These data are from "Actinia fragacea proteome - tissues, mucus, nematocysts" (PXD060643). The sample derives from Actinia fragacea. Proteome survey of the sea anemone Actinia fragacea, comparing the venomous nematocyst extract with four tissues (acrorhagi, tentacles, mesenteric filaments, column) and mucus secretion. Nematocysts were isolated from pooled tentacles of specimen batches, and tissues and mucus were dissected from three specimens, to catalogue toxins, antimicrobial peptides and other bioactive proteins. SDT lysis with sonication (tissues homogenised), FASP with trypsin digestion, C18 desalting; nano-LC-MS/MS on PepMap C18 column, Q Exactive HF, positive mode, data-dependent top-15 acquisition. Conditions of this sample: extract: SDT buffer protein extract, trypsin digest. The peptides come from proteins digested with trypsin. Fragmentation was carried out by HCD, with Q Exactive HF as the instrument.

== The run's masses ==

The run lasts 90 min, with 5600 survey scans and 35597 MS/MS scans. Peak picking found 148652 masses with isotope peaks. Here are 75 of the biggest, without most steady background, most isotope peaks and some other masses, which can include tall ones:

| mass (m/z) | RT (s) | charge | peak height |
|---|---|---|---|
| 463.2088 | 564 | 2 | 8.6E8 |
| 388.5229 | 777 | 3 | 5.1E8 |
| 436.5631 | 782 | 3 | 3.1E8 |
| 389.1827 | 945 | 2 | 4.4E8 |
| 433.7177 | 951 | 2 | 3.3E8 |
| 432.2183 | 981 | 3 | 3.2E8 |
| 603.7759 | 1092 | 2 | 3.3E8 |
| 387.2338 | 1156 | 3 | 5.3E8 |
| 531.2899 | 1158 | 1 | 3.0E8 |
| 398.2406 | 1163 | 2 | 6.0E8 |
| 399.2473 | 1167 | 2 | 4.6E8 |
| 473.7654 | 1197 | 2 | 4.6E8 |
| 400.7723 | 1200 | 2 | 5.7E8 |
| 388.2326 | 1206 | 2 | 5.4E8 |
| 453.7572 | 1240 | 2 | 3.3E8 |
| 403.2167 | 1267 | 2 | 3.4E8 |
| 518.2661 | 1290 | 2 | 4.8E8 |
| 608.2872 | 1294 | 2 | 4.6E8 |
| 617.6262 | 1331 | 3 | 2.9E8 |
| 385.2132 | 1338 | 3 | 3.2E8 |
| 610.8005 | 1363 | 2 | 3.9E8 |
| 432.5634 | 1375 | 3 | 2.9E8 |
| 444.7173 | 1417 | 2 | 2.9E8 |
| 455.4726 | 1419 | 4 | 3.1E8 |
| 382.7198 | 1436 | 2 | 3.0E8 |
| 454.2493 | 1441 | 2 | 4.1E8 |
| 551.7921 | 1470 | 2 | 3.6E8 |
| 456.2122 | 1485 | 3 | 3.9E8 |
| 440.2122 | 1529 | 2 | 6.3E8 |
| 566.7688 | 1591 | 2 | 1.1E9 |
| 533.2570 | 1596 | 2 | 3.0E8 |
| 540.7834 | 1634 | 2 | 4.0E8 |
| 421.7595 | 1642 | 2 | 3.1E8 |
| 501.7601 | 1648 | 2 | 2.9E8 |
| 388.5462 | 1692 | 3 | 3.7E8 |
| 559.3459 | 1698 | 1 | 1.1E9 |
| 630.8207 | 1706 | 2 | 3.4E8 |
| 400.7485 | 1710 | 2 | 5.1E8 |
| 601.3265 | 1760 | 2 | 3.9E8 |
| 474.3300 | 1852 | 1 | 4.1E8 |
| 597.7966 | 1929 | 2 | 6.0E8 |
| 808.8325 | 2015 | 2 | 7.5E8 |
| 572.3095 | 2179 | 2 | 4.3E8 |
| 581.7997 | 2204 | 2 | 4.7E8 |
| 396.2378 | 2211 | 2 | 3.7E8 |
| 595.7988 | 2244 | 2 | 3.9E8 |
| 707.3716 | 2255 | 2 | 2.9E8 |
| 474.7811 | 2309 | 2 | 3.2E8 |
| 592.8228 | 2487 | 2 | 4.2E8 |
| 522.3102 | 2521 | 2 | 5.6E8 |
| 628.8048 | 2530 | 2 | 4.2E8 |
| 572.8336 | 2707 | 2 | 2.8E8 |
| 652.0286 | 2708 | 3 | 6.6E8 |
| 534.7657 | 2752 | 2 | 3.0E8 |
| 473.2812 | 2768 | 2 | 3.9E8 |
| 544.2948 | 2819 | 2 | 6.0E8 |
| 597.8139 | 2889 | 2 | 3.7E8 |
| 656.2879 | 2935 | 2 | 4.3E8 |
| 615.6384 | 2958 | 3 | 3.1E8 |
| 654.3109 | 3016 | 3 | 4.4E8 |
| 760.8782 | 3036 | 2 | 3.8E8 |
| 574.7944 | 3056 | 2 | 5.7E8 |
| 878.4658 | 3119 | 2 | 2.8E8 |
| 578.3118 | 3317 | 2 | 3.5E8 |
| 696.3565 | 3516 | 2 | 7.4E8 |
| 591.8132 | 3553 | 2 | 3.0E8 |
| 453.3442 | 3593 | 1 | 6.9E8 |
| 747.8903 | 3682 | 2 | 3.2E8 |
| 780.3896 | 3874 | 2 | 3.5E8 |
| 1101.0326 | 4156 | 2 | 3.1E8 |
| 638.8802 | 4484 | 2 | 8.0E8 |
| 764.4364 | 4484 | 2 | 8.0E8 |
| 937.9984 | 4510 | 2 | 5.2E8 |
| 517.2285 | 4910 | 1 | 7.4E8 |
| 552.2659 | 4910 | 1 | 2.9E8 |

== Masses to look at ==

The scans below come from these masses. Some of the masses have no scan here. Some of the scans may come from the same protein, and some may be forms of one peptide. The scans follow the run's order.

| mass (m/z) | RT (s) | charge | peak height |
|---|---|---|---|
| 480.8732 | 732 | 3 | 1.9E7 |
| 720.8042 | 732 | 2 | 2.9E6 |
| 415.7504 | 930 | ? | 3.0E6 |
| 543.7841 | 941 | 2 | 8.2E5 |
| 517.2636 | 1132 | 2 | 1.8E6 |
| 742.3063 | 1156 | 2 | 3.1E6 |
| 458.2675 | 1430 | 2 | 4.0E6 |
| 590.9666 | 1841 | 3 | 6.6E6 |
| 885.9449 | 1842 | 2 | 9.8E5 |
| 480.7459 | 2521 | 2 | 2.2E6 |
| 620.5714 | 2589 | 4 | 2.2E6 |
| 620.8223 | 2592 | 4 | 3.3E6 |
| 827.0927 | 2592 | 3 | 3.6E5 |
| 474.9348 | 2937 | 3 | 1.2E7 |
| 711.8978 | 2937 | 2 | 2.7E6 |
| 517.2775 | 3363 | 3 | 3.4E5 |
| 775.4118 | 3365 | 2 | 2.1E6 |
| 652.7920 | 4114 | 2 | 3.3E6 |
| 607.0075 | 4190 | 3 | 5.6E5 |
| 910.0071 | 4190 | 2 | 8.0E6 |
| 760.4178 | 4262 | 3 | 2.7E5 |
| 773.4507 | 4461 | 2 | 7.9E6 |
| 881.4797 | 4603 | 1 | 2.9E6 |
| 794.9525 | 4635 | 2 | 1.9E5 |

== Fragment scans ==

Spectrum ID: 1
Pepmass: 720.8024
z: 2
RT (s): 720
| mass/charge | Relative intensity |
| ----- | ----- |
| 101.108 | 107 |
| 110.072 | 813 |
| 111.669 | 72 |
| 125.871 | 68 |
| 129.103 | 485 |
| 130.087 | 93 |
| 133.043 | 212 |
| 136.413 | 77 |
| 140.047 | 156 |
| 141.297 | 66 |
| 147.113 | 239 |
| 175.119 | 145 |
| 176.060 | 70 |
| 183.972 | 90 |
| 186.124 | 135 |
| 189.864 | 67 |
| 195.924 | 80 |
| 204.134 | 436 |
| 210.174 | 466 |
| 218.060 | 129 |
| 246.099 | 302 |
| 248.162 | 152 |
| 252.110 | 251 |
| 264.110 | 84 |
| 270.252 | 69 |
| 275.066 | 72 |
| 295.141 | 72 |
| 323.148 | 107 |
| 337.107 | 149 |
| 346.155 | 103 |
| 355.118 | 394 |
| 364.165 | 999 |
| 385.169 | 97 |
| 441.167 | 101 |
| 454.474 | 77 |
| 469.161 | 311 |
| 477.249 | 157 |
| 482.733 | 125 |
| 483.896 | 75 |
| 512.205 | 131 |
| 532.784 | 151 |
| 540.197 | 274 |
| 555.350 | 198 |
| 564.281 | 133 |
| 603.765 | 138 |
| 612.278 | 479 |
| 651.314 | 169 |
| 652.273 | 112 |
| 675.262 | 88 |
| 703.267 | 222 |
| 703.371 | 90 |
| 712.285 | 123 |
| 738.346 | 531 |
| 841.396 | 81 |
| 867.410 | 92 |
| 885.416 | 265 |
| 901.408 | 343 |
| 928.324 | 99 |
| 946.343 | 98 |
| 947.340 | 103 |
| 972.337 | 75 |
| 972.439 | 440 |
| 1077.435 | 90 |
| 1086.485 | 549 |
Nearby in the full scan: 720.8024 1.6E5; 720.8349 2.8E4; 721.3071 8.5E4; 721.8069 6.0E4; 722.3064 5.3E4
Peak assignments:
mz,ion
101.108,imm. K
110.072,imm. H
129.103,y(1)-18
130.087,y(1)-17
133.043,imm. C(cam)
147.113,y(1)
186.124,y(2)-18
204.134,y(2)
218.060,b(2)
252.110,internal-HN
323.148,internal-HNA
337.107,b(3)-18
346.155,y(3)-18
355.118,b(3)
364.165,y(3)
441.167,a(4)
469.161,b(4)
477.249,y(4)
512.205,a(5)
540.197,b(5)
564.281,y(5)
603.765,y(11)-17^2
612.278,y(11)^2
651.314,y(6)
675.262,a(6)
703.267,b(6)
712.285,precursor-17^2
738.346,y(7)
901.408,y(8)
946.343,b(9)-18
947.340,b(9)-17
972.439,y(9)
1077.435,b(10)
1086.485,y(10)
Putative IDs: {"GC(+57.02)HNAYSSSIC(+57.02)GK": "secure, 99%"}
Source protein: U-actitoxin-Avd8d-like (LOC116289063, A0A6P8H612, Actinia tenebrosa)

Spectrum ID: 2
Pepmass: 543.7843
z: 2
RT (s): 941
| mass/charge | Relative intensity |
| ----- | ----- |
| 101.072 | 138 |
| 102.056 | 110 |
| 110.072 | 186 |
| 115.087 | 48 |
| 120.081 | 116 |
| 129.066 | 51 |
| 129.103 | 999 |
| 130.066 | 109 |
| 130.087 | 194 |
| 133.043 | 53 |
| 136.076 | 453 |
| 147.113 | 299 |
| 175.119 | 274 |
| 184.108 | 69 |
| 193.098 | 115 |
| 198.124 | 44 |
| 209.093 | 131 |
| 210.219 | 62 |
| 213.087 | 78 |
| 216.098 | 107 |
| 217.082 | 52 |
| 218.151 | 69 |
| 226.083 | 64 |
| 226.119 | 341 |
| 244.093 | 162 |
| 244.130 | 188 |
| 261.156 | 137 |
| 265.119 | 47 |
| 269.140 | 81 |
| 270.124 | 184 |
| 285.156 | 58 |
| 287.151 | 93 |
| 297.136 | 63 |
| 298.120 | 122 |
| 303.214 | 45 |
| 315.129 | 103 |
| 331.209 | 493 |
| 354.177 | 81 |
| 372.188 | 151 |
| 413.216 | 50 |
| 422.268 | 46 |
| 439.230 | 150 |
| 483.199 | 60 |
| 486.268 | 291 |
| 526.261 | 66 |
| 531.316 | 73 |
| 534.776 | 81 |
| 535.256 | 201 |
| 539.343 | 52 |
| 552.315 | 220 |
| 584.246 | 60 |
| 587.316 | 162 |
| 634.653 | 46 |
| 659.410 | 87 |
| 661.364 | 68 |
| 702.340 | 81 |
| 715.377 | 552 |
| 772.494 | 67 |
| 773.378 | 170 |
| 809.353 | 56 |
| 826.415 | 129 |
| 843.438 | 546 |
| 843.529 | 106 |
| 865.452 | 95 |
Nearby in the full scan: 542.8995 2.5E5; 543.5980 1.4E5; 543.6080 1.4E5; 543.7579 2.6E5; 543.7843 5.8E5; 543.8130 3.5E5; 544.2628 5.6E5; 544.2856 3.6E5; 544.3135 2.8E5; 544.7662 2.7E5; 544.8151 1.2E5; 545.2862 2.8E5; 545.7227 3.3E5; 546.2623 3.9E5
Peak assignments:
mz,ion
101.072,imm. Q
136.076,imm. Y
175.119,y(1)
226.119,b(2)-18
244.130,b(2)
354.177,b(3)-18
372.188,b(3)
413.216,y(6)-18^2
439.230,y(3)
486.268,y(7)^2
534.776,precursor-18^2
535.256,b(4)
552.315,y(4)
715.377,y(5)
826.415,y(6)-17
843.438,y(6)
Putative IDs: {"DKQYIYTR": "probable, 95%"}
Source protein: Ubiquitin-like-conjugating enzyme ATG3 (LOC116295501, A0A6P8I2R6, Actinia tenebrosa)
Looks chimeric with: NEALKAEIAK (2+, m/z 543.81): y(1) 147.113, y(2) 218.151, b(2) 244.093, b(3) 315.129, y(5) 531.316, y(6) 659.410, y(7) 772.494, y(8) 843.529

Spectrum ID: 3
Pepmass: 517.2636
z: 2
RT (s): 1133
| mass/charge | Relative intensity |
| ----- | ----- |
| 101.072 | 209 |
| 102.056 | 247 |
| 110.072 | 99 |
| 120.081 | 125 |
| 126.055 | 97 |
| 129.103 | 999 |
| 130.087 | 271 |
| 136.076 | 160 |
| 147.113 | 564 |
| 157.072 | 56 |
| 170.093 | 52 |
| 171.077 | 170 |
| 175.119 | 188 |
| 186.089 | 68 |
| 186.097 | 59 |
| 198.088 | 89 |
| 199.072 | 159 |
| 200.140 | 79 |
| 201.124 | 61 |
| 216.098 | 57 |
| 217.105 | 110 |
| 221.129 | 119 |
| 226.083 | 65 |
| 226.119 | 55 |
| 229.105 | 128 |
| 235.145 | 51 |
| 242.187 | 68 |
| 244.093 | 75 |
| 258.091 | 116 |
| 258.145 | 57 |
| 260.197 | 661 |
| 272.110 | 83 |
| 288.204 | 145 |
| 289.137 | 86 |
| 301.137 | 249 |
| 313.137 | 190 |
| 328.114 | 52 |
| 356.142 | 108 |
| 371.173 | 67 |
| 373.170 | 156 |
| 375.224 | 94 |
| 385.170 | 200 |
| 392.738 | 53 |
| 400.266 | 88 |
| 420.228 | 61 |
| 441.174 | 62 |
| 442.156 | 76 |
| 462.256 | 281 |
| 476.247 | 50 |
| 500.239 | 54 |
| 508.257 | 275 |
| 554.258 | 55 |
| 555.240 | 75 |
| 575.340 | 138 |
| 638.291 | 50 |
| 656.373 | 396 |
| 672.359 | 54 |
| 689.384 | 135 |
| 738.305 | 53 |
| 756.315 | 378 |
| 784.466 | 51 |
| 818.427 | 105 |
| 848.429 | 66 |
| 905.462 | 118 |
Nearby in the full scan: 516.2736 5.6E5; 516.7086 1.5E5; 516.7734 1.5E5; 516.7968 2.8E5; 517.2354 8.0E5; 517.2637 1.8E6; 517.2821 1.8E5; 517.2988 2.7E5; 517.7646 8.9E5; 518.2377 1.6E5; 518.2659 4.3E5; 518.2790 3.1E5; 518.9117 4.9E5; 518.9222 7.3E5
Peak assignments:
mz,ion
101.072,a(1)
102.056,imm. E
129.103,y(1)-18
130.087,y(1)-17
147.113,y(1)
198.088,b(2)-18
199.072,b(2)-17
201.124,internal-LS
216.098,b(2)
226.083,internal-EN-18
242.187,y(2)-18
244.093,internal-EN
260.197,y(2)
328.114,b(3)-17
375.224,y(3)
441.174,b(4)-18
442.156,b(4)-17
462.256,y(4)
508.257,precursor-18^2
554.258,b(5)-18
555.240,b(5)-17
575.340,y(5)
672.359,y(6)-17
689.384,y(6)
756.315,b(7)-18
818.427,y(7)
905.462,y(8)
Putative IDs: {"QSENLSDIK": "secure, 99%"}
Source protein: Mitochondrial import receptor subunit TOM20 homolog (LOC116288378, A0A6P8HEL8, Actinia tenebrosa)

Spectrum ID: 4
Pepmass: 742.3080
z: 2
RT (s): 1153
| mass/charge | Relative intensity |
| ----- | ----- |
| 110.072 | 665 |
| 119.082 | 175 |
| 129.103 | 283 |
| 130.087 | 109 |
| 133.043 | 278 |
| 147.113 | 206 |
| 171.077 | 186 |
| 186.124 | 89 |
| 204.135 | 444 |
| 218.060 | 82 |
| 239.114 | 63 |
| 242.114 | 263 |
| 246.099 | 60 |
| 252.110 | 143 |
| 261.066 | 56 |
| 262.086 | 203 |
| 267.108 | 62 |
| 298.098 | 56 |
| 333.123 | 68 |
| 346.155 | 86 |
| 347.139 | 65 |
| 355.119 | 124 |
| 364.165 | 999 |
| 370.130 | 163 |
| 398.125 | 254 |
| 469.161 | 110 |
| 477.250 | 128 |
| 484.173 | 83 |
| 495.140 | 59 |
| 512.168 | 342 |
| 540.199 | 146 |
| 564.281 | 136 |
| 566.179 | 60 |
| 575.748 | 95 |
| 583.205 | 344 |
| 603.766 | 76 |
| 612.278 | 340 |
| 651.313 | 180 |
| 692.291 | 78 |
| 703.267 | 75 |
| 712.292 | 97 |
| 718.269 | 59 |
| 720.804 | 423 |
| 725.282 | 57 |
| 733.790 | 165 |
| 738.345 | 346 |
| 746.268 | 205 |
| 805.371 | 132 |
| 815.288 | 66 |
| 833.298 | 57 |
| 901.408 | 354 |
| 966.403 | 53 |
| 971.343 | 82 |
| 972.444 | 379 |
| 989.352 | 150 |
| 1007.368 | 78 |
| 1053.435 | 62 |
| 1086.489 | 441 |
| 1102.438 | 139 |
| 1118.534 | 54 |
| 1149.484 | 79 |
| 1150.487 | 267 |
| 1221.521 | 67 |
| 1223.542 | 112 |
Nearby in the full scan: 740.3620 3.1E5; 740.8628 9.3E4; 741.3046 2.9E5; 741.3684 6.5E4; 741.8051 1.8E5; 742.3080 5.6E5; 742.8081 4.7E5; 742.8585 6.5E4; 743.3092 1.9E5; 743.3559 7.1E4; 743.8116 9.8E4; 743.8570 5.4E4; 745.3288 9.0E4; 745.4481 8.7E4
Against scan 1, the neutral mass is about 43.01 Da heavier. The peaks in common include scan 1's y(4), y(5), y(6), y(7), y(8), y(9), y(10) and y(11)^2. Shifted by that mass: that scan's b(2) to 261.066, b(3) to 398.125, b(4) to 512.168, b(5) to 583.205, b(6) to 746.268.
Peak assignments:
mz,ion
110.072,imm. H
129.103,y(1)-18
130.087,y(1)-17
133.043,imm. C(cam)
147.113,y(1)
186.124,y(2)-18
204.135,y(2)
218.060,internal-C(+57.02)G
252.110,internal-HN
261.066,b(2)
298.098,internal-C(+57.02)H
346.155,y(3)-18
347.139,y(3)-17
364.165,y(3)
370.130,a(3)
398.125,b(3)
477.250,y(4)
484.173,a(4)
495.140,b(4)-17
512.168,b(4)
564.281,y(5)
566.179,b(5)-17
583.205,b(5)
603.766,y(11)-17^2
612.278,y(11)^2
651.313,y(6)
692.291,y(12)^2
718.269,a(6)
733.790,precursor-17^2
738.345,y(7)
746.268,b(6)
815.288,b(7)-18
833.298,b(7)
901.408,y(8)
972.444,y(9)
989.352,b(9)-18
1007.368,b(9)
1086.489,y(10)
1102.438,b(10)-18
1223.542,y(11)
Putative IDs: {"(+43.01)-GC(+57.02)HNAYSSSIC(+57.02)GK": "probable, 85%", "none of these": "outside chance, 15%"}
Source protein: U-actitoxin-Avd8d-like (LOC116289063, A0A6P8H612, Actinia tenebrosa)

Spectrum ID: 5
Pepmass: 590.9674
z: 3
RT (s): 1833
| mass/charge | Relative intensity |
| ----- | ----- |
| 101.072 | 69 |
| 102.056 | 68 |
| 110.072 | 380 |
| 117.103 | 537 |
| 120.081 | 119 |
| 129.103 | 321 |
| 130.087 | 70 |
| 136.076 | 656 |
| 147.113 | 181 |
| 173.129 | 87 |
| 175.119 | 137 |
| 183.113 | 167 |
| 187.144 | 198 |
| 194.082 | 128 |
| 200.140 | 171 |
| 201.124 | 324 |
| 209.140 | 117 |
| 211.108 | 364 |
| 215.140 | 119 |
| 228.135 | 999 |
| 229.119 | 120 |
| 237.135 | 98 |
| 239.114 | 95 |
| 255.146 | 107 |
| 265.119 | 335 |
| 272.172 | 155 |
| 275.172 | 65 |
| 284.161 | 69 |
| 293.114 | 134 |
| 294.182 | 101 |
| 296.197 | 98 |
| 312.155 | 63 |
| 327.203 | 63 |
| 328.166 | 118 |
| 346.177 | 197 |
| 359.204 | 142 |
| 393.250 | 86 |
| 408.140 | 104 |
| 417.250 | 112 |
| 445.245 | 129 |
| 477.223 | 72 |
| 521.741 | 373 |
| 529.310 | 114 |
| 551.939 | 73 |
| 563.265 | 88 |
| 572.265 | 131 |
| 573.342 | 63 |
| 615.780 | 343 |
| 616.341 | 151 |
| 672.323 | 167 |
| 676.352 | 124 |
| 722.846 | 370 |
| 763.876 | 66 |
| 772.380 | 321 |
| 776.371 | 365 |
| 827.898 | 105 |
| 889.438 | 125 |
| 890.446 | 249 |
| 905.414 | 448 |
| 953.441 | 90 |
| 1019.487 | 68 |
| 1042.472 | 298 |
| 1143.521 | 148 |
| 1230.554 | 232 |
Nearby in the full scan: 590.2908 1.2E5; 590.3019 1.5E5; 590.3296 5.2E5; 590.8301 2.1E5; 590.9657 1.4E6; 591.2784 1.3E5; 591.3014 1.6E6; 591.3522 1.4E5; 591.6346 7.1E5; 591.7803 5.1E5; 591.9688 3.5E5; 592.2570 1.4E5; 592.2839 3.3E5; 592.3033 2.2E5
Peak assignments:
mz,ion
101.072,imm. Q
102.056,imm. E
110.072,imm. H
173.129,internal-VT-28
175.119,y(1)
183.113,internal-VT-18
187.144,internal-TL-28
200.140,a(2)
201.124,internal-VT
211.108,b(2)-17
215.140,internal-TL
228.135,b(2)
239.114,internal-TH
255.146,y(2)-17
272.172,y(2)
327.203,b(3)
359.204,y(3)
521.741,y(9)^2
529.310,y(5)
572.265,y(10)^2
615.780,y(11)^2
616.341,y(6)
672.323,y(12)^2
722.846,y(13)^2
772.380,y(14)^2
776.371,y(7)
827.898,y(15)-17^2
905.414,y(8)
1042.472,y(9)
1143.521,y(10)
1230.554,y(11)
Putative IDs: {"VQVTLSTHEC(+57.02)SGLSPR": "secure, 99%"}
Source protein: 4a-hydroxytetrahydrobiopterin dehydratase (LOC116287585, A0A6P8H3V6, Actinia tenebrosa)

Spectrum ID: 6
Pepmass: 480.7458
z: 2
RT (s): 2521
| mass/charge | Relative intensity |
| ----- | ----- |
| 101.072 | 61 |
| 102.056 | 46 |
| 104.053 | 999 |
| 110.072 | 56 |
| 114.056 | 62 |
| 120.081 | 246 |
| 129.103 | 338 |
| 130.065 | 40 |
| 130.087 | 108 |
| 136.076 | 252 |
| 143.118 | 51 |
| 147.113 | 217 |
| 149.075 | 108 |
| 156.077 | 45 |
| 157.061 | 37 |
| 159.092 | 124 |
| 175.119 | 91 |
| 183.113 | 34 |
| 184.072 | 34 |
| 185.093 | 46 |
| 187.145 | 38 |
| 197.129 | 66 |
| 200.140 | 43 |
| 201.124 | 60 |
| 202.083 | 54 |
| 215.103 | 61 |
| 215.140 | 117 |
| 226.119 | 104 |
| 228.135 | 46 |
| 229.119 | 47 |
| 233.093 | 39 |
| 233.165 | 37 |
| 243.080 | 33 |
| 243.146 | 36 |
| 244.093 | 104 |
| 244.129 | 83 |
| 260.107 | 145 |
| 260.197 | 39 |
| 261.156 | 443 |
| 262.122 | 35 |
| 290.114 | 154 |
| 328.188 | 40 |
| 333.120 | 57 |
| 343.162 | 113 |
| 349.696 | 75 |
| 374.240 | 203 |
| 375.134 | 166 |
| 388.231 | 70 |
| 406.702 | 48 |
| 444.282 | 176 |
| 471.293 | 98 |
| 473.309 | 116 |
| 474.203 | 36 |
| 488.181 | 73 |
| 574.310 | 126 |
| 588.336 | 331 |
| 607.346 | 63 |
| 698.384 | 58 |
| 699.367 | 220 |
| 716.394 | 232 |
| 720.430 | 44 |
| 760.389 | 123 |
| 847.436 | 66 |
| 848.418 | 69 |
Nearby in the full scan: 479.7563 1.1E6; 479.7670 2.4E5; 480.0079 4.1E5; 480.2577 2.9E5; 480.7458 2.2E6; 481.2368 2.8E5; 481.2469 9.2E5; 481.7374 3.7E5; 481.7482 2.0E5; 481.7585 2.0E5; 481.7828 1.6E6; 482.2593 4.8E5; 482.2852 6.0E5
Peak assignments:
mz,ion
101.072,imm. Q
104.053,imm. M
114.056,b(1)
129.103,y(1)-18
130.087,y(1)-17
147.113,y(1)
200.140,internal-IN-28
215.103,internal-DV
228.135,internal-IN
243.146,y(2)-18
244.093,internal-QD
244.129,y(2)-17
260.107,internal-MQ
261.156,y(2)
328.188,internal-DVI
343.162,internal-QDV
349.696,y(6)-18^2
374.240,y(3)
375.134,internal-MQD
473.309,y(4)
474.203,internal-MQDV
488.181,b(4)
588.336,y(5)
698.384,y(6)-18
699.367,y(6)-17
716.394,y(6)
847.436,y(7)
Putative IDs: {"(+42.01)-AMQDVINK": "secure, 99%"}
Source protein: Ubiquitin-like-conjugating enzyme ATG3 (LOC116295501, A0A6P8I2R6, Actinia tenebrosa)

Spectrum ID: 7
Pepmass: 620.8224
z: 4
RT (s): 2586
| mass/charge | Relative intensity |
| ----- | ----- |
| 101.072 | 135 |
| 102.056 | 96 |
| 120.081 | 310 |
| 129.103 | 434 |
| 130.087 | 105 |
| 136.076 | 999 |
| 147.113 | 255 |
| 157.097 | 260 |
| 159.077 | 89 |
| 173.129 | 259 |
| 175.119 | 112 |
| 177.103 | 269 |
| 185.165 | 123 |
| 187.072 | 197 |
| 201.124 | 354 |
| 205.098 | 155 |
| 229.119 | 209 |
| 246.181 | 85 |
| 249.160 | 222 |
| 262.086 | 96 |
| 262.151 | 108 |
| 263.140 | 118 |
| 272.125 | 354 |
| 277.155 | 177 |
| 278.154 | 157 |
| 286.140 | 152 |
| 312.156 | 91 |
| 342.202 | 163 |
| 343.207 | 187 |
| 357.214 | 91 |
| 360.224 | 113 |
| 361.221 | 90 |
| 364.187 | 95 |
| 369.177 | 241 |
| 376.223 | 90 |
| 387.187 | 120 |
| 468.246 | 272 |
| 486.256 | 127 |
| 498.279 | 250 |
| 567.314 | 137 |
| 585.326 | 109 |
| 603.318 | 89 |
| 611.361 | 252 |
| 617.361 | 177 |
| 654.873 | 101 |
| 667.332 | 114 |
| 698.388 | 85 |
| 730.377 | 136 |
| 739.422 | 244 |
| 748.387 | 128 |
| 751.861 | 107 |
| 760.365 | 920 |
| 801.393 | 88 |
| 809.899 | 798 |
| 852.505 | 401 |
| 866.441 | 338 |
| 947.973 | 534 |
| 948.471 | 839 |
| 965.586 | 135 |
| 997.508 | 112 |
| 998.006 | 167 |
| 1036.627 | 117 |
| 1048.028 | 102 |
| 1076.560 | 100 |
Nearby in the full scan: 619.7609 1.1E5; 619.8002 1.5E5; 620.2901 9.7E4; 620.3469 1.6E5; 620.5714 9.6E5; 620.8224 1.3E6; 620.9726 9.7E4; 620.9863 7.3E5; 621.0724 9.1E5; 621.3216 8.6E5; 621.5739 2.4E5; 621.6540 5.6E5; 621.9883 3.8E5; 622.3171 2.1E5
Peak assignments:
mz,ion
101.072,imm. Q
102.056,imm. E
129.103,a(2)
130.087,y(1)-17
136.076,imm. Y
147.113,y(1)
157.097,b(2)
159.077,internal-GE-28
173.129,internal-TV-28
187.072,internal-GE
201.124,internal-TV
229.119,internal-DL
246.181,y(2)
249.160,internal-YI-28
263.140,internal-VY
272.125,b(3)
277.155,internal-YI
286.140,internal-GDL
360.224,y(3)
364.187,internal-TVY
376.223,internal-VYI
387.187,internal-GDLT
468.246,b(5)-18
486.256,b(5)
567.314,b(6)-18
585.326,b(6)
617.361,y(5)
667.332,y(11)^2
730.377,b(7)-18
748.387,b(7)
760.365,y(13)^2
809.899,y(14)^2
866.441,y(15)^2
947.973,y(16)^2
948.471,y(8)
997.508,y(17)^2
998.006,y(17)^2 13C
1048.028,y(18)^2
1076.560,y(9)
Putative IDs: {"VGDLTVYIVGEEQKSEDKENVK with an M+1 precursor": "secure, 99%"}
Source protein: Uncharacterized protein ZK1073.1-like (LOC116302426, A0A6P8IKT5, Actinia tenebrosa)

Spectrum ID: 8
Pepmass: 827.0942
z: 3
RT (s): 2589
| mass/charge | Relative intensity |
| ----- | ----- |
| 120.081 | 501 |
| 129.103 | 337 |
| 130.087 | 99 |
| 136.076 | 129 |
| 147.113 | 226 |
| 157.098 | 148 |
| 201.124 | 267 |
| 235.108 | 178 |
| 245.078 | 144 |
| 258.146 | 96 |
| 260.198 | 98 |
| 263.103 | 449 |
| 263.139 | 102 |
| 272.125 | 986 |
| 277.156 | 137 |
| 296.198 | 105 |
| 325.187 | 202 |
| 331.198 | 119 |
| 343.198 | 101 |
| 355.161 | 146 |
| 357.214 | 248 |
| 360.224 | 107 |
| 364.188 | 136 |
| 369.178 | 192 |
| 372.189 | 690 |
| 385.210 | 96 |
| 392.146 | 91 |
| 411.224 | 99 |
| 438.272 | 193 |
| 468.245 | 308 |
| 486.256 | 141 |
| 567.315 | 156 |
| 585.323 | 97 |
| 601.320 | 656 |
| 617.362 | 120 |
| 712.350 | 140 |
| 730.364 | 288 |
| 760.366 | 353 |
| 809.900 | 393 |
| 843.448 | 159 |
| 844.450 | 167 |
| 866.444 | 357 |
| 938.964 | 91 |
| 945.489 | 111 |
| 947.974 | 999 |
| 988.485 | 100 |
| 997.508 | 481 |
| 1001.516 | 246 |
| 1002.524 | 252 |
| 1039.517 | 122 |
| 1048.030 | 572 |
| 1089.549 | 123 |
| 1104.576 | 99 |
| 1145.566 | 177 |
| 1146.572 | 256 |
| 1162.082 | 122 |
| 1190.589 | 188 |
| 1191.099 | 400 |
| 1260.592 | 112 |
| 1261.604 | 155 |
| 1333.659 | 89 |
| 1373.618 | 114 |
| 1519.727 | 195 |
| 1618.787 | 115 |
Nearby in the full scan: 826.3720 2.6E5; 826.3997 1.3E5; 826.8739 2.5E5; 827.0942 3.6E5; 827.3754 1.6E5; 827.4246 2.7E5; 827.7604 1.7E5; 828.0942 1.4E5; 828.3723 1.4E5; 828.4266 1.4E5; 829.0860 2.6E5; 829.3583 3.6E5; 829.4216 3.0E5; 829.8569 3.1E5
Peak assignments:
mz,ion
129.103,a(2)
130.087,y(1)-17
136.076,imm. Y
147.113,y(1)
157.098,b(2)
201.124,internal-TV
245.078,internal-ED
258.146,internal-KE
263.139,internal-VY
272.125,b(3)
277.156,internal-YI
343.198,y(3)-17
357.214,a(4)
360.224,y(3)
364.188,internal-TVY
372.189,internal-KEN
385.210,b(4)
468.245,b(5)-18
486.256,b(5)
567.315,b(6)-18
585.323,b(6)
617.362,y(5)
760.366,y(13)^2
809.900,y(14)^2
866.444,y(15)^2
938.964,y(16)-18^2
947.974,y(16)^2
997.508,y(17)^2
1039.517,y(18)-17^2
1048.030,y(18)^2
1104.576,y(19)^2
1162.082,y(20)^2
1190.589,y(21)^2
1191.099,y(21)^2 13C
1333.659,y(11)
1519.727,y(13)
1618.787,y(14)
Putative IDs: {"VGDLTVYIVGEEQKSEDKENVK": "secure, 99%"}
Source protein: Uncharacterized protein ZK1073.1-like (LOC116302426, A0A6P8IKT5, Actinia tenebrosa)

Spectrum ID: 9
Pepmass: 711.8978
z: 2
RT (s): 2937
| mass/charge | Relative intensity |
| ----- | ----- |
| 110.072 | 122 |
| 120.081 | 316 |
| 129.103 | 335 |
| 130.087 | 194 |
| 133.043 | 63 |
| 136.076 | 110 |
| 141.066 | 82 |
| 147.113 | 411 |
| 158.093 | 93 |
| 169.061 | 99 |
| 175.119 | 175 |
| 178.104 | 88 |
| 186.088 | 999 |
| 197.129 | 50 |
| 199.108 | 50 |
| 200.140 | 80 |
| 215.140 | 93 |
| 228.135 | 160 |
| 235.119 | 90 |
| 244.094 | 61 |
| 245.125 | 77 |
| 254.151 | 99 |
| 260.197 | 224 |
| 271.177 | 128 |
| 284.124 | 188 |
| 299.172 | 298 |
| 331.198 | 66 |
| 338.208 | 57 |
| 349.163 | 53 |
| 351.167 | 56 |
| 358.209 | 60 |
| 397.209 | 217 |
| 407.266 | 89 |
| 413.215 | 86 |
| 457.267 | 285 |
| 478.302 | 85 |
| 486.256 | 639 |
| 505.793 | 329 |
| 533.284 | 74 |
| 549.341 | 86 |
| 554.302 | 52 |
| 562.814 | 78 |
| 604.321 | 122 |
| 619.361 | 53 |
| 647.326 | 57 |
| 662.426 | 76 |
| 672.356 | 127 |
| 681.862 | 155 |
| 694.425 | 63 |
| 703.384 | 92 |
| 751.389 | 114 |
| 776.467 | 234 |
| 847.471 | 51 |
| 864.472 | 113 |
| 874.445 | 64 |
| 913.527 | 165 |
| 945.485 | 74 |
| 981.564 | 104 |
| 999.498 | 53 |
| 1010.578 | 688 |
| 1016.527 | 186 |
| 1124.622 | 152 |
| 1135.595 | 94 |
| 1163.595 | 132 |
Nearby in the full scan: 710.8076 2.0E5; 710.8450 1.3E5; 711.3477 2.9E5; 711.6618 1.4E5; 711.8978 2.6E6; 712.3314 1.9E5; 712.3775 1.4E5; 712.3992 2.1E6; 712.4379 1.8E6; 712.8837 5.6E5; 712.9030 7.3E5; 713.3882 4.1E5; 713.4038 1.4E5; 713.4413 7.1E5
Peak assignments:
mz,ion
110.072,imm. H
120.081,imm. F
129.103,y(1)-18
130.087,y(1)-17
147.113,y(1)
158.093,a(2)
169.061,b(2)-17
186.088,b(2)
200.140,internal-NI-28
228.135,internal-NI
235.119,internal-PH
260.197,y(2)
271.177,a(3)
299.172,b(3)
349.163,internal-NPH
407.266,y(3)
413.215,b(4)
457.267,y(8)^2
478.302,y(4)
505.793,y(9)^2
533.284,internal-PHNLA
549.341,y(5)
554.302,y(10)-17^2
562.814,y(10)^2
604.321,internal-PHNLAA
619.361,y(11)^2
647.326,b(6)
662.426,y(6)
703.384,precursor-17^2
776.467,y(7)
874.445,b(8)
913.527,y(8)
945.485,b(9)
999.498,b(10)-17
1010.578,y(9)
1016.527,b(10)
1124.622,y(10)
1135.595,a(11)
1163.595,b(11)
Putative IDs: {"ANINPHNLAAFLK": "secure, 99%"}
Source protein: Uncharacterized protein ZK1073.1-like (LOC116302426, A0A6P8IKT5, Actinia tenebrosa)

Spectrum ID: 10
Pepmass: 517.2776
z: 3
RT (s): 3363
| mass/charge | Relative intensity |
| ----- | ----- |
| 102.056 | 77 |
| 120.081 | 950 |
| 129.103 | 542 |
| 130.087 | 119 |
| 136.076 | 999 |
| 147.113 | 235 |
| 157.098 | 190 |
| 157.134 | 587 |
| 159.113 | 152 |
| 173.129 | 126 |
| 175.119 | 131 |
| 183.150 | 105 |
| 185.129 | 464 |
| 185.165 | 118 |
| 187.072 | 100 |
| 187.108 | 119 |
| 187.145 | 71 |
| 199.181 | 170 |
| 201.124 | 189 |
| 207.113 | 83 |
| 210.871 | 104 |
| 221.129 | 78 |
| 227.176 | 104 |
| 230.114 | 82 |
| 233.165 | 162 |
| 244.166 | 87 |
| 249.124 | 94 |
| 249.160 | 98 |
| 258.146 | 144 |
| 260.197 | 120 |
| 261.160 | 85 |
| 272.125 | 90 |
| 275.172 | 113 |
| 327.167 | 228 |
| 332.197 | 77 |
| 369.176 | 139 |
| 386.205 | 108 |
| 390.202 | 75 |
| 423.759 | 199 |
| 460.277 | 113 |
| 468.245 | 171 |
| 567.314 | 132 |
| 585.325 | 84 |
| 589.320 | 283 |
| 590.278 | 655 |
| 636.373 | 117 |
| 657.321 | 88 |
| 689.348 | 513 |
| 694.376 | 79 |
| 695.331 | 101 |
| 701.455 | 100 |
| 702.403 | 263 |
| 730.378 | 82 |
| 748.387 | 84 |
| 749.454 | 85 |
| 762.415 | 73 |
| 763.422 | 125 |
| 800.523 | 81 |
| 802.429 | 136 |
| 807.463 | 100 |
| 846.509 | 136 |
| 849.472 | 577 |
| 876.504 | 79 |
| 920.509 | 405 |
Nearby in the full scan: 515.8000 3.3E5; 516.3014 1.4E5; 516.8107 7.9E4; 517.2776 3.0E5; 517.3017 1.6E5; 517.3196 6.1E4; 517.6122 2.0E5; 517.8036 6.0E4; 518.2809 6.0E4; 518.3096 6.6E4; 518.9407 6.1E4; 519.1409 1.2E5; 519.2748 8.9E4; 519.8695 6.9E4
Against scan 8, this peptide measures about 929.45 Da lighter. The peaks in common include scan 8's b(2), b(3), b(6) and y(1). Shifted by that mass: that scan's y(13) to 590.278 (y(5) here), y(14) to 689.348 (y(6) here).
Peak assignments:
mz,ion
102.056,imm. E
129.103,a(2)
130.087,y(1)-17
136.076,imm. Y
147.113,y(1)
157.098,b(2)
258.146,y(2)-17
272.125,b(3)
275.172,y(2)
386.205,y(3)-18
468.245,b(5)-18
567.314,b(6)-18
585.325,b(6)
590.278,y(5)
689.348,y(6)
730.378,b(7)-18
748.387,b(7)
802.429,y(7)
Putative IDs: {"VGDLTVYIVGEEQK": "secure, 99%"}
Source protein: Uncharacterized protein ZK1073.1-like (LOC116302426, A0A6P8IKT5, Actinia tenebrosa)

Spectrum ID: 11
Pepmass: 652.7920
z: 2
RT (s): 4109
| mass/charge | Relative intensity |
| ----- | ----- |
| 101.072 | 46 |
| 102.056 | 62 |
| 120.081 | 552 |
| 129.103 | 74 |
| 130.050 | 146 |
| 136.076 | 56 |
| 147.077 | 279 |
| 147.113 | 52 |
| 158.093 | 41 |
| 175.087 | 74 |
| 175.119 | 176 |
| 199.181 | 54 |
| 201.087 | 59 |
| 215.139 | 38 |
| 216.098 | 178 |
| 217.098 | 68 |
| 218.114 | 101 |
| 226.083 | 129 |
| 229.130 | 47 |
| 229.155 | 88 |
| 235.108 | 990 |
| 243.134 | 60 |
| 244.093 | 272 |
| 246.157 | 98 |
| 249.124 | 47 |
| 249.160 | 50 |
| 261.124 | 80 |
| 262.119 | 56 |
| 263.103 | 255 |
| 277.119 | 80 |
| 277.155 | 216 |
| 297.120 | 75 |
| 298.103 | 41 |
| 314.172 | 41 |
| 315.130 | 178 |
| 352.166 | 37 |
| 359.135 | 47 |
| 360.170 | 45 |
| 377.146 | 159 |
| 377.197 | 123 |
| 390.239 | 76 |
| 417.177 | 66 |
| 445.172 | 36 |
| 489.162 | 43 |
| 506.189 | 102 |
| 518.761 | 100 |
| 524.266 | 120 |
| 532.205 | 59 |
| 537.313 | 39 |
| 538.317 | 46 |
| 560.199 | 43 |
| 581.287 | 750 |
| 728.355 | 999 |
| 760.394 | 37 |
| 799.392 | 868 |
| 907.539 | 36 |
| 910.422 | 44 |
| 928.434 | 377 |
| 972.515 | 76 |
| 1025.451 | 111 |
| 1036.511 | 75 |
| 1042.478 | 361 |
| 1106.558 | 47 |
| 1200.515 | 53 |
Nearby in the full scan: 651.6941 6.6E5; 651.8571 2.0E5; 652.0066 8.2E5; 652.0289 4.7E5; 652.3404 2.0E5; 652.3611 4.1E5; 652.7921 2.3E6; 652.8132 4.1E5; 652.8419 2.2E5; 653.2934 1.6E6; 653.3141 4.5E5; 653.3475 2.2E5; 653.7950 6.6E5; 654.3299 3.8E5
Peak assignments:
mz,ion
102.056,imm. E
120.081,imm. F
158.093,y(1)-17
175.119,y(1)
201.087,internal-EA
216.098,internal-NE-28
226.083,internal-NE-18
229.130,y(2)-17
235.108,a(2)
244.093,internal-NE
246.157,y(2)
262.119,internal-FN
263.103,b(2)
297.120,internal-NEA-18
315.130,internal-NEA
352.166,internal-FGF
359.135,b(3)-18
360.170,y(3)-17
377.146,b(3)
377.197,y(3)
489.162,b(4)-17
506.189,b(4)
524.266,y(4)
560.199,b(5)-17
581.287,y(5)
728.355,y(6)
799.392,y(7)
910.422,y(8)-18
928.434,y(8)
1025.451,y(9)-17
1042.478,y(9)
Putative IDs: {"DFNEAFGFMAR": "secure, 99%"}
Source protein: 4a-hydroxytetrahydrobiopterin dehydratase (LOC116287585, A0A6P8H3V6, Actinia tenebrosa)

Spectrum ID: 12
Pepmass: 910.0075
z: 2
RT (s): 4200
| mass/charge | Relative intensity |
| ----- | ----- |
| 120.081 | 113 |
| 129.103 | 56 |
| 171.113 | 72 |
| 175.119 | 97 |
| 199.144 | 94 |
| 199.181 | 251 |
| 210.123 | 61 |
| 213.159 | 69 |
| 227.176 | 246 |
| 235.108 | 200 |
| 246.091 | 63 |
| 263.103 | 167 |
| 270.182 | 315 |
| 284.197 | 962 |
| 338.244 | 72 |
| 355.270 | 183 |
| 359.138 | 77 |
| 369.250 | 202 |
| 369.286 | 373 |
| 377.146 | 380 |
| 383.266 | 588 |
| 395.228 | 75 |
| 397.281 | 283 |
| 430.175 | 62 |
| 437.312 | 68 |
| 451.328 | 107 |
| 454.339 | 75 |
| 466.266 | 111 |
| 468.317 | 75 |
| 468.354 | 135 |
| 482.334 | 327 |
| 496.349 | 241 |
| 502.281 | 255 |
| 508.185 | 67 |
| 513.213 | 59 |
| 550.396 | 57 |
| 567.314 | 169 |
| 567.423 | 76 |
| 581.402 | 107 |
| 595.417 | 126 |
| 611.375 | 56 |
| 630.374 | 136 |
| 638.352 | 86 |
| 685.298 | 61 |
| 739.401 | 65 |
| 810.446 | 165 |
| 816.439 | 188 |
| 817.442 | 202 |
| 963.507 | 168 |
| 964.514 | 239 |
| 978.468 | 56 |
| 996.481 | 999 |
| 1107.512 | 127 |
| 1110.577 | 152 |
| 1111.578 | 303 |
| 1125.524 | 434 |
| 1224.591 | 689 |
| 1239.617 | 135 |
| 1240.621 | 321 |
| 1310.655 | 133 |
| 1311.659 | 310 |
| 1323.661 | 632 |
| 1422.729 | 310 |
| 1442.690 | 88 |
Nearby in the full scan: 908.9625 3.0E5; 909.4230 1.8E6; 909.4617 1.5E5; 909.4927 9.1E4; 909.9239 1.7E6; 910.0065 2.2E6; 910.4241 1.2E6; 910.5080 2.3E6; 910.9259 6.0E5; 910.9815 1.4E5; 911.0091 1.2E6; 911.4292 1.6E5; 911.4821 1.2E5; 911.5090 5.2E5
Peak assignments:
mz,ion
120.081,imm. F
129.103,y(1)-18
171.113,internal-LG
199.144,internal-VV
199.181,a(2)
213.159,internal-LV
227.176,b(2)
270.182,internal-GLV
284.197,b(3)
359.138,internal-PC(+57.02)T
369.250,internal-GLVV
369.286,a(4)
383.266,internal-LGLV
395.228,y(3)
397.281,b(4)
430.175,internal-PC(+57.02)TA
466.266,y(4)
468.354,a(5)
496.349,b(5)
567.314,y(5)
567.423,a(6)
595.417,b(6)
638.352,y(6)
739.401,y(7)
978.468,y(9)-18
996.481,y(9)
1107.512,y(10)-18
1125.524,y(10)
1224.591,y(11)
1323.661,y(12)
1422.729,y(13)
Putative IDs: {"ILGLVVVEPC(+57.02)TATATFK": "secure, 99%"}
Source protein: Uncharacterized protein ZK1073.1-like (LOC116302426, A0A6P8IKT5, Actinia tenebrosa)
Looks chimeric with: DFNMAEFFGEKPVMR (2+, m/z 909.42): y(1) 175.119, b(2) 263.103, b(3) 377.146, y(4) 502.281, b(4) 508.185, y(5) 630.374, y(7) 816.439, y(8) 963.507, y(9) 1110.577, y(10) 1239.617, y(11) 1310.655

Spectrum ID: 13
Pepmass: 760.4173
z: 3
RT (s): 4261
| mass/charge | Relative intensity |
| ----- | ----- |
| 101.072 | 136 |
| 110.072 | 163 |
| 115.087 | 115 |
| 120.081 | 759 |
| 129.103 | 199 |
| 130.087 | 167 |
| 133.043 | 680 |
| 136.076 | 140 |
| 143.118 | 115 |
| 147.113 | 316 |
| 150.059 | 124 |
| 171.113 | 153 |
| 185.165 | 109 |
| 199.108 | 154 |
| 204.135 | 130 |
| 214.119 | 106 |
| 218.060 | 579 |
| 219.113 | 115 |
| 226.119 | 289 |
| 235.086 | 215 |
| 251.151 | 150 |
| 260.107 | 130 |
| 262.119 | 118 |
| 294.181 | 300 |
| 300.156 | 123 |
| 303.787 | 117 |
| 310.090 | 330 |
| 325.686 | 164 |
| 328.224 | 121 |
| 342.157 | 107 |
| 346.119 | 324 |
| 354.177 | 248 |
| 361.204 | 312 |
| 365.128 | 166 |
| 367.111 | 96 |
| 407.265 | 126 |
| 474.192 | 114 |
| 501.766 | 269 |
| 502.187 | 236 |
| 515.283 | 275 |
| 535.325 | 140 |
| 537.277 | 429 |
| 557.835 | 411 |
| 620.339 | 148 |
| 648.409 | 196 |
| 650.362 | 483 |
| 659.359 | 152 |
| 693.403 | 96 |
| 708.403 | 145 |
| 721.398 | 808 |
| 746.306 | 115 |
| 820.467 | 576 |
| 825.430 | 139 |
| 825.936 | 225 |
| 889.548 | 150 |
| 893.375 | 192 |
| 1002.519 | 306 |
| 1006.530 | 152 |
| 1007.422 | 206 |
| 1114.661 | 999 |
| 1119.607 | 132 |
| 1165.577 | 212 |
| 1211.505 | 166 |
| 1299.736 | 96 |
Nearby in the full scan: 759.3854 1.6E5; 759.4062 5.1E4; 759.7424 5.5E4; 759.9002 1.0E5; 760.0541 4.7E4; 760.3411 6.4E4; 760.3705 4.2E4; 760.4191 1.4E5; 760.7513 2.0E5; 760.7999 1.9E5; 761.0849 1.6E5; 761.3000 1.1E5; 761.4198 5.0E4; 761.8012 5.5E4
Peak assignments:
mz,ion
101.072,imm. Q
110.072,imm. H
120.081,imm. F
129.103,y(1)-18
130.087,y(1)-17
133.043,imm. C(cam)
143.118,internal-AV-28
147.113,y(1)
171.113,internal-AV
204.135,y(3)^2
218.060,internal-C(+57.02)G
226.119,internal-QP
251.151,b(2)
260.107,internal-VC(+57.02)
294.181,y(2)
325.686,b(6)^2
346.119,internal-C(+57.02)GQ
354.177,internal-QPQ
361.204,b(7)^2
407.265,y(3)
535.325,y(4)
537.277,b(5)
557.835,y(9)^2
648.409,y(5)
650.362,b(6)
693.403,a(7)
708.403,internal-PQQLLQ
721.398,b(7)
820.467,b(8)
889.548,y(7)
1006.530,y(18)-17^2
1114.661,y(9)
1165.577,b(11)
1299.736,y(11)
Putative IDs: {"HLTNAIAVC(+57.02)GQPQQLLQLFK": "secure, 99%"}
Source protein: Mitochondrial import receptor subunit TOM20 homolog (LOC116288378, A0A6P8HEL8, Actinia tenebrosa)

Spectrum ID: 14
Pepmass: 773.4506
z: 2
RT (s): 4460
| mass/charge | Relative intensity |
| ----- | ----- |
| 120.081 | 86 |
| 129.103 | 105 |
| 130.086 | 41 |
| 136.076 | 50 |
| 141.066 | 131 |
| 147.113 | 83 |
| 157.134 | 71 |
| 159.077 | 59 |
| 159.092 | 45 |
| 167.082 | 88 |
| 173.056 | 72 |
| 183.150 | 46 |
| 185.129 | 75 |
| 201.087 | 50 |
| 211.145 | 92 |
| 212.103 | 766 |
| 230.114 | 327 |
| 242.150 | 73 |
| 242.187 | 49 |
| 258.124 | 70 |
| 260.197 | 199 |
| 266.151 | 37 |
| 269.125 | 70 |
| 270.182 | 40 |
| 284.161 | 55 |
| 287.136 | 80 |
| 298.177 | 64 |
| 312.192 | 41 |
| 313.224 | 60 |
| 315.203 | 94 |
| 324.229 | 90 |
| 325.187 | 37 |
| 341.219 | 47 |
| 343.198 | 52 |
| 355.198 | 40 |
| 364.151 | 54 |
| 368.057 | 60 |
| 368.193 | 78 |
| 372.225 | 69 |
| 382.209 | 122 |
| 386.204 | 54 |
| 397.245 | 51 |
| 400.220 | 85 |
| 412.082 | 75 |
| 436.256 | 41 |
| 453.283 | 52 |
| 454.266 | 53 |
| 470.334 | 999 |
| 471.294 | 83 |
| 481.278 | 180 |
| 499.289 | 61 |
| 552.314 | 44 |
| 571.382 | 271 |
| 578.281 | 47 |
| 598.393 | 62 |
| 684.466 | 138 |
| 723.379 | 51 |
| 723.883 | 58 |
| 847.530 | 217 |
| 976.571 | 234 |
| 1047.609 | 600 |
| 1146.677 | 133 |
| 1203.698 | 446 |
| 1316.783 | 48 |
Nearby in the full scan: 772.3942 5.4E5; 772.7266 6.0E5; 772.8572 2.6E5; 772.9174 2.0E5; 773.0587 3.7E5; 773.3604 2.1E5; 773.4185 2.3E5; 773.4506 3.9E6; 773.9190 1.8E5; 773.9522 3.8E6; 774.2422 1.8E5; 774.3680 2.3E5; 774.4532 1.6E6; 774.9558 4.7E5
Peak assignments:
mz,ion
129.103,y(1)-18
130.086,y(1)-17
136.076,imm. Y
141.066,b(2)-18
147.113,y(1)
157.134,internal-AL-28
159.077,b(2)
183.150,internal-PI-28
185.129,internal-AL
201.087,internal-AE
211.145,internal-PI
212.103,b(3)-18
230.114,b(3)
242.150,internal-ALG
242.187,y(2)-18
260.197,y(2)
270.182,internal-LGV
312.192,internal-LTP
315.203,a(4)
324.229,internal-PIL
325.187,b(4)-18
341.219,internal-ALGV
343.198,b(4)
364.151,internal-AEY
372.225,a(5)
382.209,b(5)-18
400.220,b(5)
470.334,y(4)
471.294,a(6)
481.278,b(6)-18
499.289,b(6)
552.314,b(7)-18
571.382,y(5)
684.466,y(6)
847.530,y(7)
976.571,y(8)
1047.609,y(9)
1146.677,y(10)
1203.698,y(11)
1316.783,y(12)
Putative IDs: {"GTALGVAEYLTPILK": "secure, 99%"}
Source protein: Ubiquitin-like-conjugating enzyme ATG3 (LOC116295501, A0A6P8I2R6, Actinia tenebrosa)

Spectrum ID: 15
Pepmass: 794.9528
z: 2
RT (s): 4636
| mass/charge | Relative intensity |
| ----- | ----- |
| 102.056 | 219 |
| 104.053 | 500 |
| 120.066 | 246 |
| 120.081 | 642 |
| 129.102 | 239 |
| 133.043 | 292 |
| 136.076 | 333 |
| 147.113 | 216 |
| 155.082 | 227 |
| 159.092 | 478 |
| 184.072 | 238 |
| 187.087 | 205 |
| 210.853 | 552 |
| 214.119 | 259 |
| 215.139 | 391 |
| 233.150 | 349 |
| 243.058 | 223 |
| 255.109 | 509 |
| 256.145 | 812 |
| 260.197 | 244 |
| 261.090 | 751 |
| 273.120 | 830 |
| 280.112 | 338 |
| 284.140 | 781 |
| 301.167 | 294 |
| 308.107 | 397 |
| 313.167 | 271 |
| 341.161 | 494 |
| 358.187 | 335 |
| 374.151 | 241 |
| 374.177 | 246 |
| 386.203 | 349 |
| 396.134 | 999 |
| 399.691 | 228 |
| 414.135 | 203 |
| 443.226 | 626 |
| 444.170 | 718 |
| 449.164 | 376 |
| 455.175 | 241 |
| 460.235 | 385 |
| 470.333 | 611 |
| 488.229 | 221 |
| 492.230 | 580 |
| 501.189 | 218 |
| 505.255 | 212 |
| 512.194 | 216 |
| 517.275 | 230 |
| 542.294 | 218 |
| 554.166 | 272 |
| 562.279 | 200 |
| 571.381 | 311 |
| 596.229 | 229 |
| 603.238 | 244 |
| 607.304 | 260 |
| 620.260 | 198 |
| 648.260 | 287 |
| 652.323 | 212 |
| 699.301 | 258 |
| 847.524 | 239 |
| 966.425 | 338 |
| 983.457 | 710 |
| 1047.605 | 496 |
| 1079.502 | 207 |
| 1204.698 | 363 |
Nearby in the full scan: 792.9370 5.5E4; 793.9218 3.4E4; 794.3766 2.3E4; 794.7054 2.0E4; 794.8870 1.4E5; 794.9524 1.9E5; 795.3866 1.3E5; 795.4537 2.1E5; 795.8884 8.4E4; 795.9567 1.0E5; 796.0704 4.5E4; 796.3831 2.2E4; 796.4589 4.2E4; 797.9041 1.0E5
Relative to scan 14, this peptide measures about 43.00 Da heavier. The peaks in common include that scan's y(1), y(2), y(4), y(5), y(7) and y(9). Shifted by that mass: scan 14's b(3) to 273.120, b(4) to 386.203, b(5) to 443.226, b(6) to 542.294.
Peak assignments:
mz,ion
102.056,imm. E
129.102,y(1)-18
136.076,imm. Y
147.113,y(1)
184.072,b(2)-18
255.109,b(3)-18
260.197,y(2)
273.120,b(3)
386.203,b(4)
443.226,b(5)
470.333,y(4)
542.294,b(6)
571.381,y(5)
847.524,y(7)
1047.605,y(9)
Putative IDs: {"(+43.01)-GTALGVAEYLTPILK": "probable, 90%"}
Source protein: Ubiquitin-like-conjugating enzyme ATG3 (LOC116295501, A0A6P8I2R6, Actinia tenebrosa)

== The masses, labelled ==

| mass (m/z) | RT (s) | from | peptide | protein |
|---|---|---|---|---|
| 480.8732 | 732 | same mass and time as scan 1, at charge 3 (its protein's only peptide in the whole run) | GC(+57.02)HNAYSSSIC(+57.02)GK | U-actitoxin-Avd8d-like (A0A6P8H612) (rests on one peptide) |
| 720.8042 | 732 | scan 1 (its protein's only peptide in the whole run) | GC(+57.02)HNAYSSSIC(+57.02)GK | U-actitoxin-Avd8d-like (A0A6P8H612) (rests on one peptide) |
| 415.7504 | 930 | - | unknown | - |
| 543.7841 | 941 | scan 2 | DKQYIYTR | Ubiquitin-like-conjugating enzyme ATG3 (A0A6P8I2R6) |
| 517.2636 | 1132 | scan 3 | QSENLSDIK | Mitochondrial import receptor subunit TOM20 homolog (A0A6P8HEL8) |
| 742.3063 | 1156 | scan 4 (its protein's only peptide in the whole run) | (+43.01)-GC(+57.02)HNAYSSSIC(+57.02)GK | U-actitoxin-Avd8d-like (A0A6P8H612) (rests on one peptide) |
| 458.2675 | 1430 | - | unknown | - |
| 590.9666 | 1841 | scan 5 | VQVTLSTHEC(+57.02)SGLSPR | 4a-hydroxytetrahydrobiopterin dehydratase (A0A6P8H3V6) |
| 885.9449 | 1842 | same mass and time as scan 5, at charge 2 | VQVTLSTHEC(+57.02)SGLSPR | 4a-hydroxytetrahydrobiopterin dehydratase (A0A6P8H3V6) |
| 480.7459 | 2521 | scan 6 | (+42.01)-AMQDVINK | Ubiquitin-like-conjugating enzyme ATG3 (A0A6P8I2R6) |
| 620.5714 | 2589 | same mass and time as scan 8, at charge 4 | VGDLTVYIVGEEQKSEDKENVK | Uncharacterized protein ZK1073.1-like (A0A6P8IKT5) |
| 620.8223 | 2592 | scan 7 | VGDLTVYIVGEEQKSEDKENVK with an M+1 precursor | Uncharacterized protein ZK1073.1-like (A0A6P8IKT5) |
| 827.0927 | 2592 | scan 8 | VGDLTVYIVGEEQKSEDKENVK | Uncharacterized protein ZK1073.1-like (A0A6P8IKT5) |
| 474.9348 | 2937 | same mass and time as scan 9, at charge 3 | ANINPHNLAAFLK | Uncharacterized protein ZK1073.1-like (A0A6P8IKT5) |
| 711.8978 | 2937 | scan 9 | ANINPHNLAAFLK | Uncharacterized protein ZK1073.1-like (A0A6P8IKT5) |
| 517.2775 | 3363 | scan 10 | VGDLTVYIVGEEQK | Uncharacterized protein ZK1073.1-like (A0A6P8IKT5) |
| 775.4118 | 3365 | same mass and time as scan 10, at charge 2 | VGDLTVYIVGEEQK | Uncharacterized protein ZK1073.1-like (A0A6P8IKT5) |
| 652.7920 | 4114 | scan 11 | DFNEAFGFMAR | 4a-hydroxytetrahydrobiopterin dehydratase (A0A6P8H3V6) |
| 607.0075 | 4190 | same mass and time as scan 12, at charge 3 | ILGLVVVEPC(+57.02)TATATFK | Uncharacterized protein ZK1073.1-like (A0A6P8IKT5) |
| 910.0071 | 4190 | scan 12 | ILGLVVVEPC(+57.02)TATATFK | Uncharacterized protein ZK1073.1-like (A0A6P8IKT5) |
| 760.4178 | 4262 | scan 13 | HLTNAIAVC(+57.02)GQPQQLLQLFK | Mitochondrial import receptor subunit TOM20 homolog (A0A6P8HEL8) |
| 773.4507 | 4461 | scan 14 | GTALGVAEYLTPILK | Ubiquitin-like-conjugating enzyme ATG3 (A0A6P8I2R6) |
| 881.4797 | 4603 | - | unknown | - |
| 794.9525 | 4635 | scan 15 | (+43.01)-GTALGVAEYLTPILK | Ubiquitin-like-conjugating enzyme ATG3 (A0A6P8I2R6) |

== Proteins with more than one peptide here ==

- Scans 2, 6, 14 and 15: 3 peptides of Ubiquitin-like-conjugating enzyme ATG3 (LOC116295501, A0A6P8I2R6, Actinia tenebrosa). These scans cover residues 2-9, 12-26 and 72-79 of its 323 residues.
- Scans 3 and 13: 2 peptides of Mitochondrial import receptor subunit TOM20 homolog (LOC116288378, A0A6P8HEL8, Actinia tenebrosa). These scans cover residues 51-59 and 97-116 of its 150 residues.
- Scans 5 and 11: 2 peptides of 4a-hydroxytetrahydrobiopterin dehydratase (LOC116287585, A0A6P8H3V6, Actinia tenebrosa). These scans cover residues 45-55 and 76-91 of its 108 residues.
- Scans 7, 8, 9, 10 and 12: 4 peptides of Uncharacterized protein ZK1073.1-like (LOC116302426, A0A6P8IKT5, Actinia tenebrosa). These scans cover residues 14-35, 140-156 and 207-219 of its 334 residues.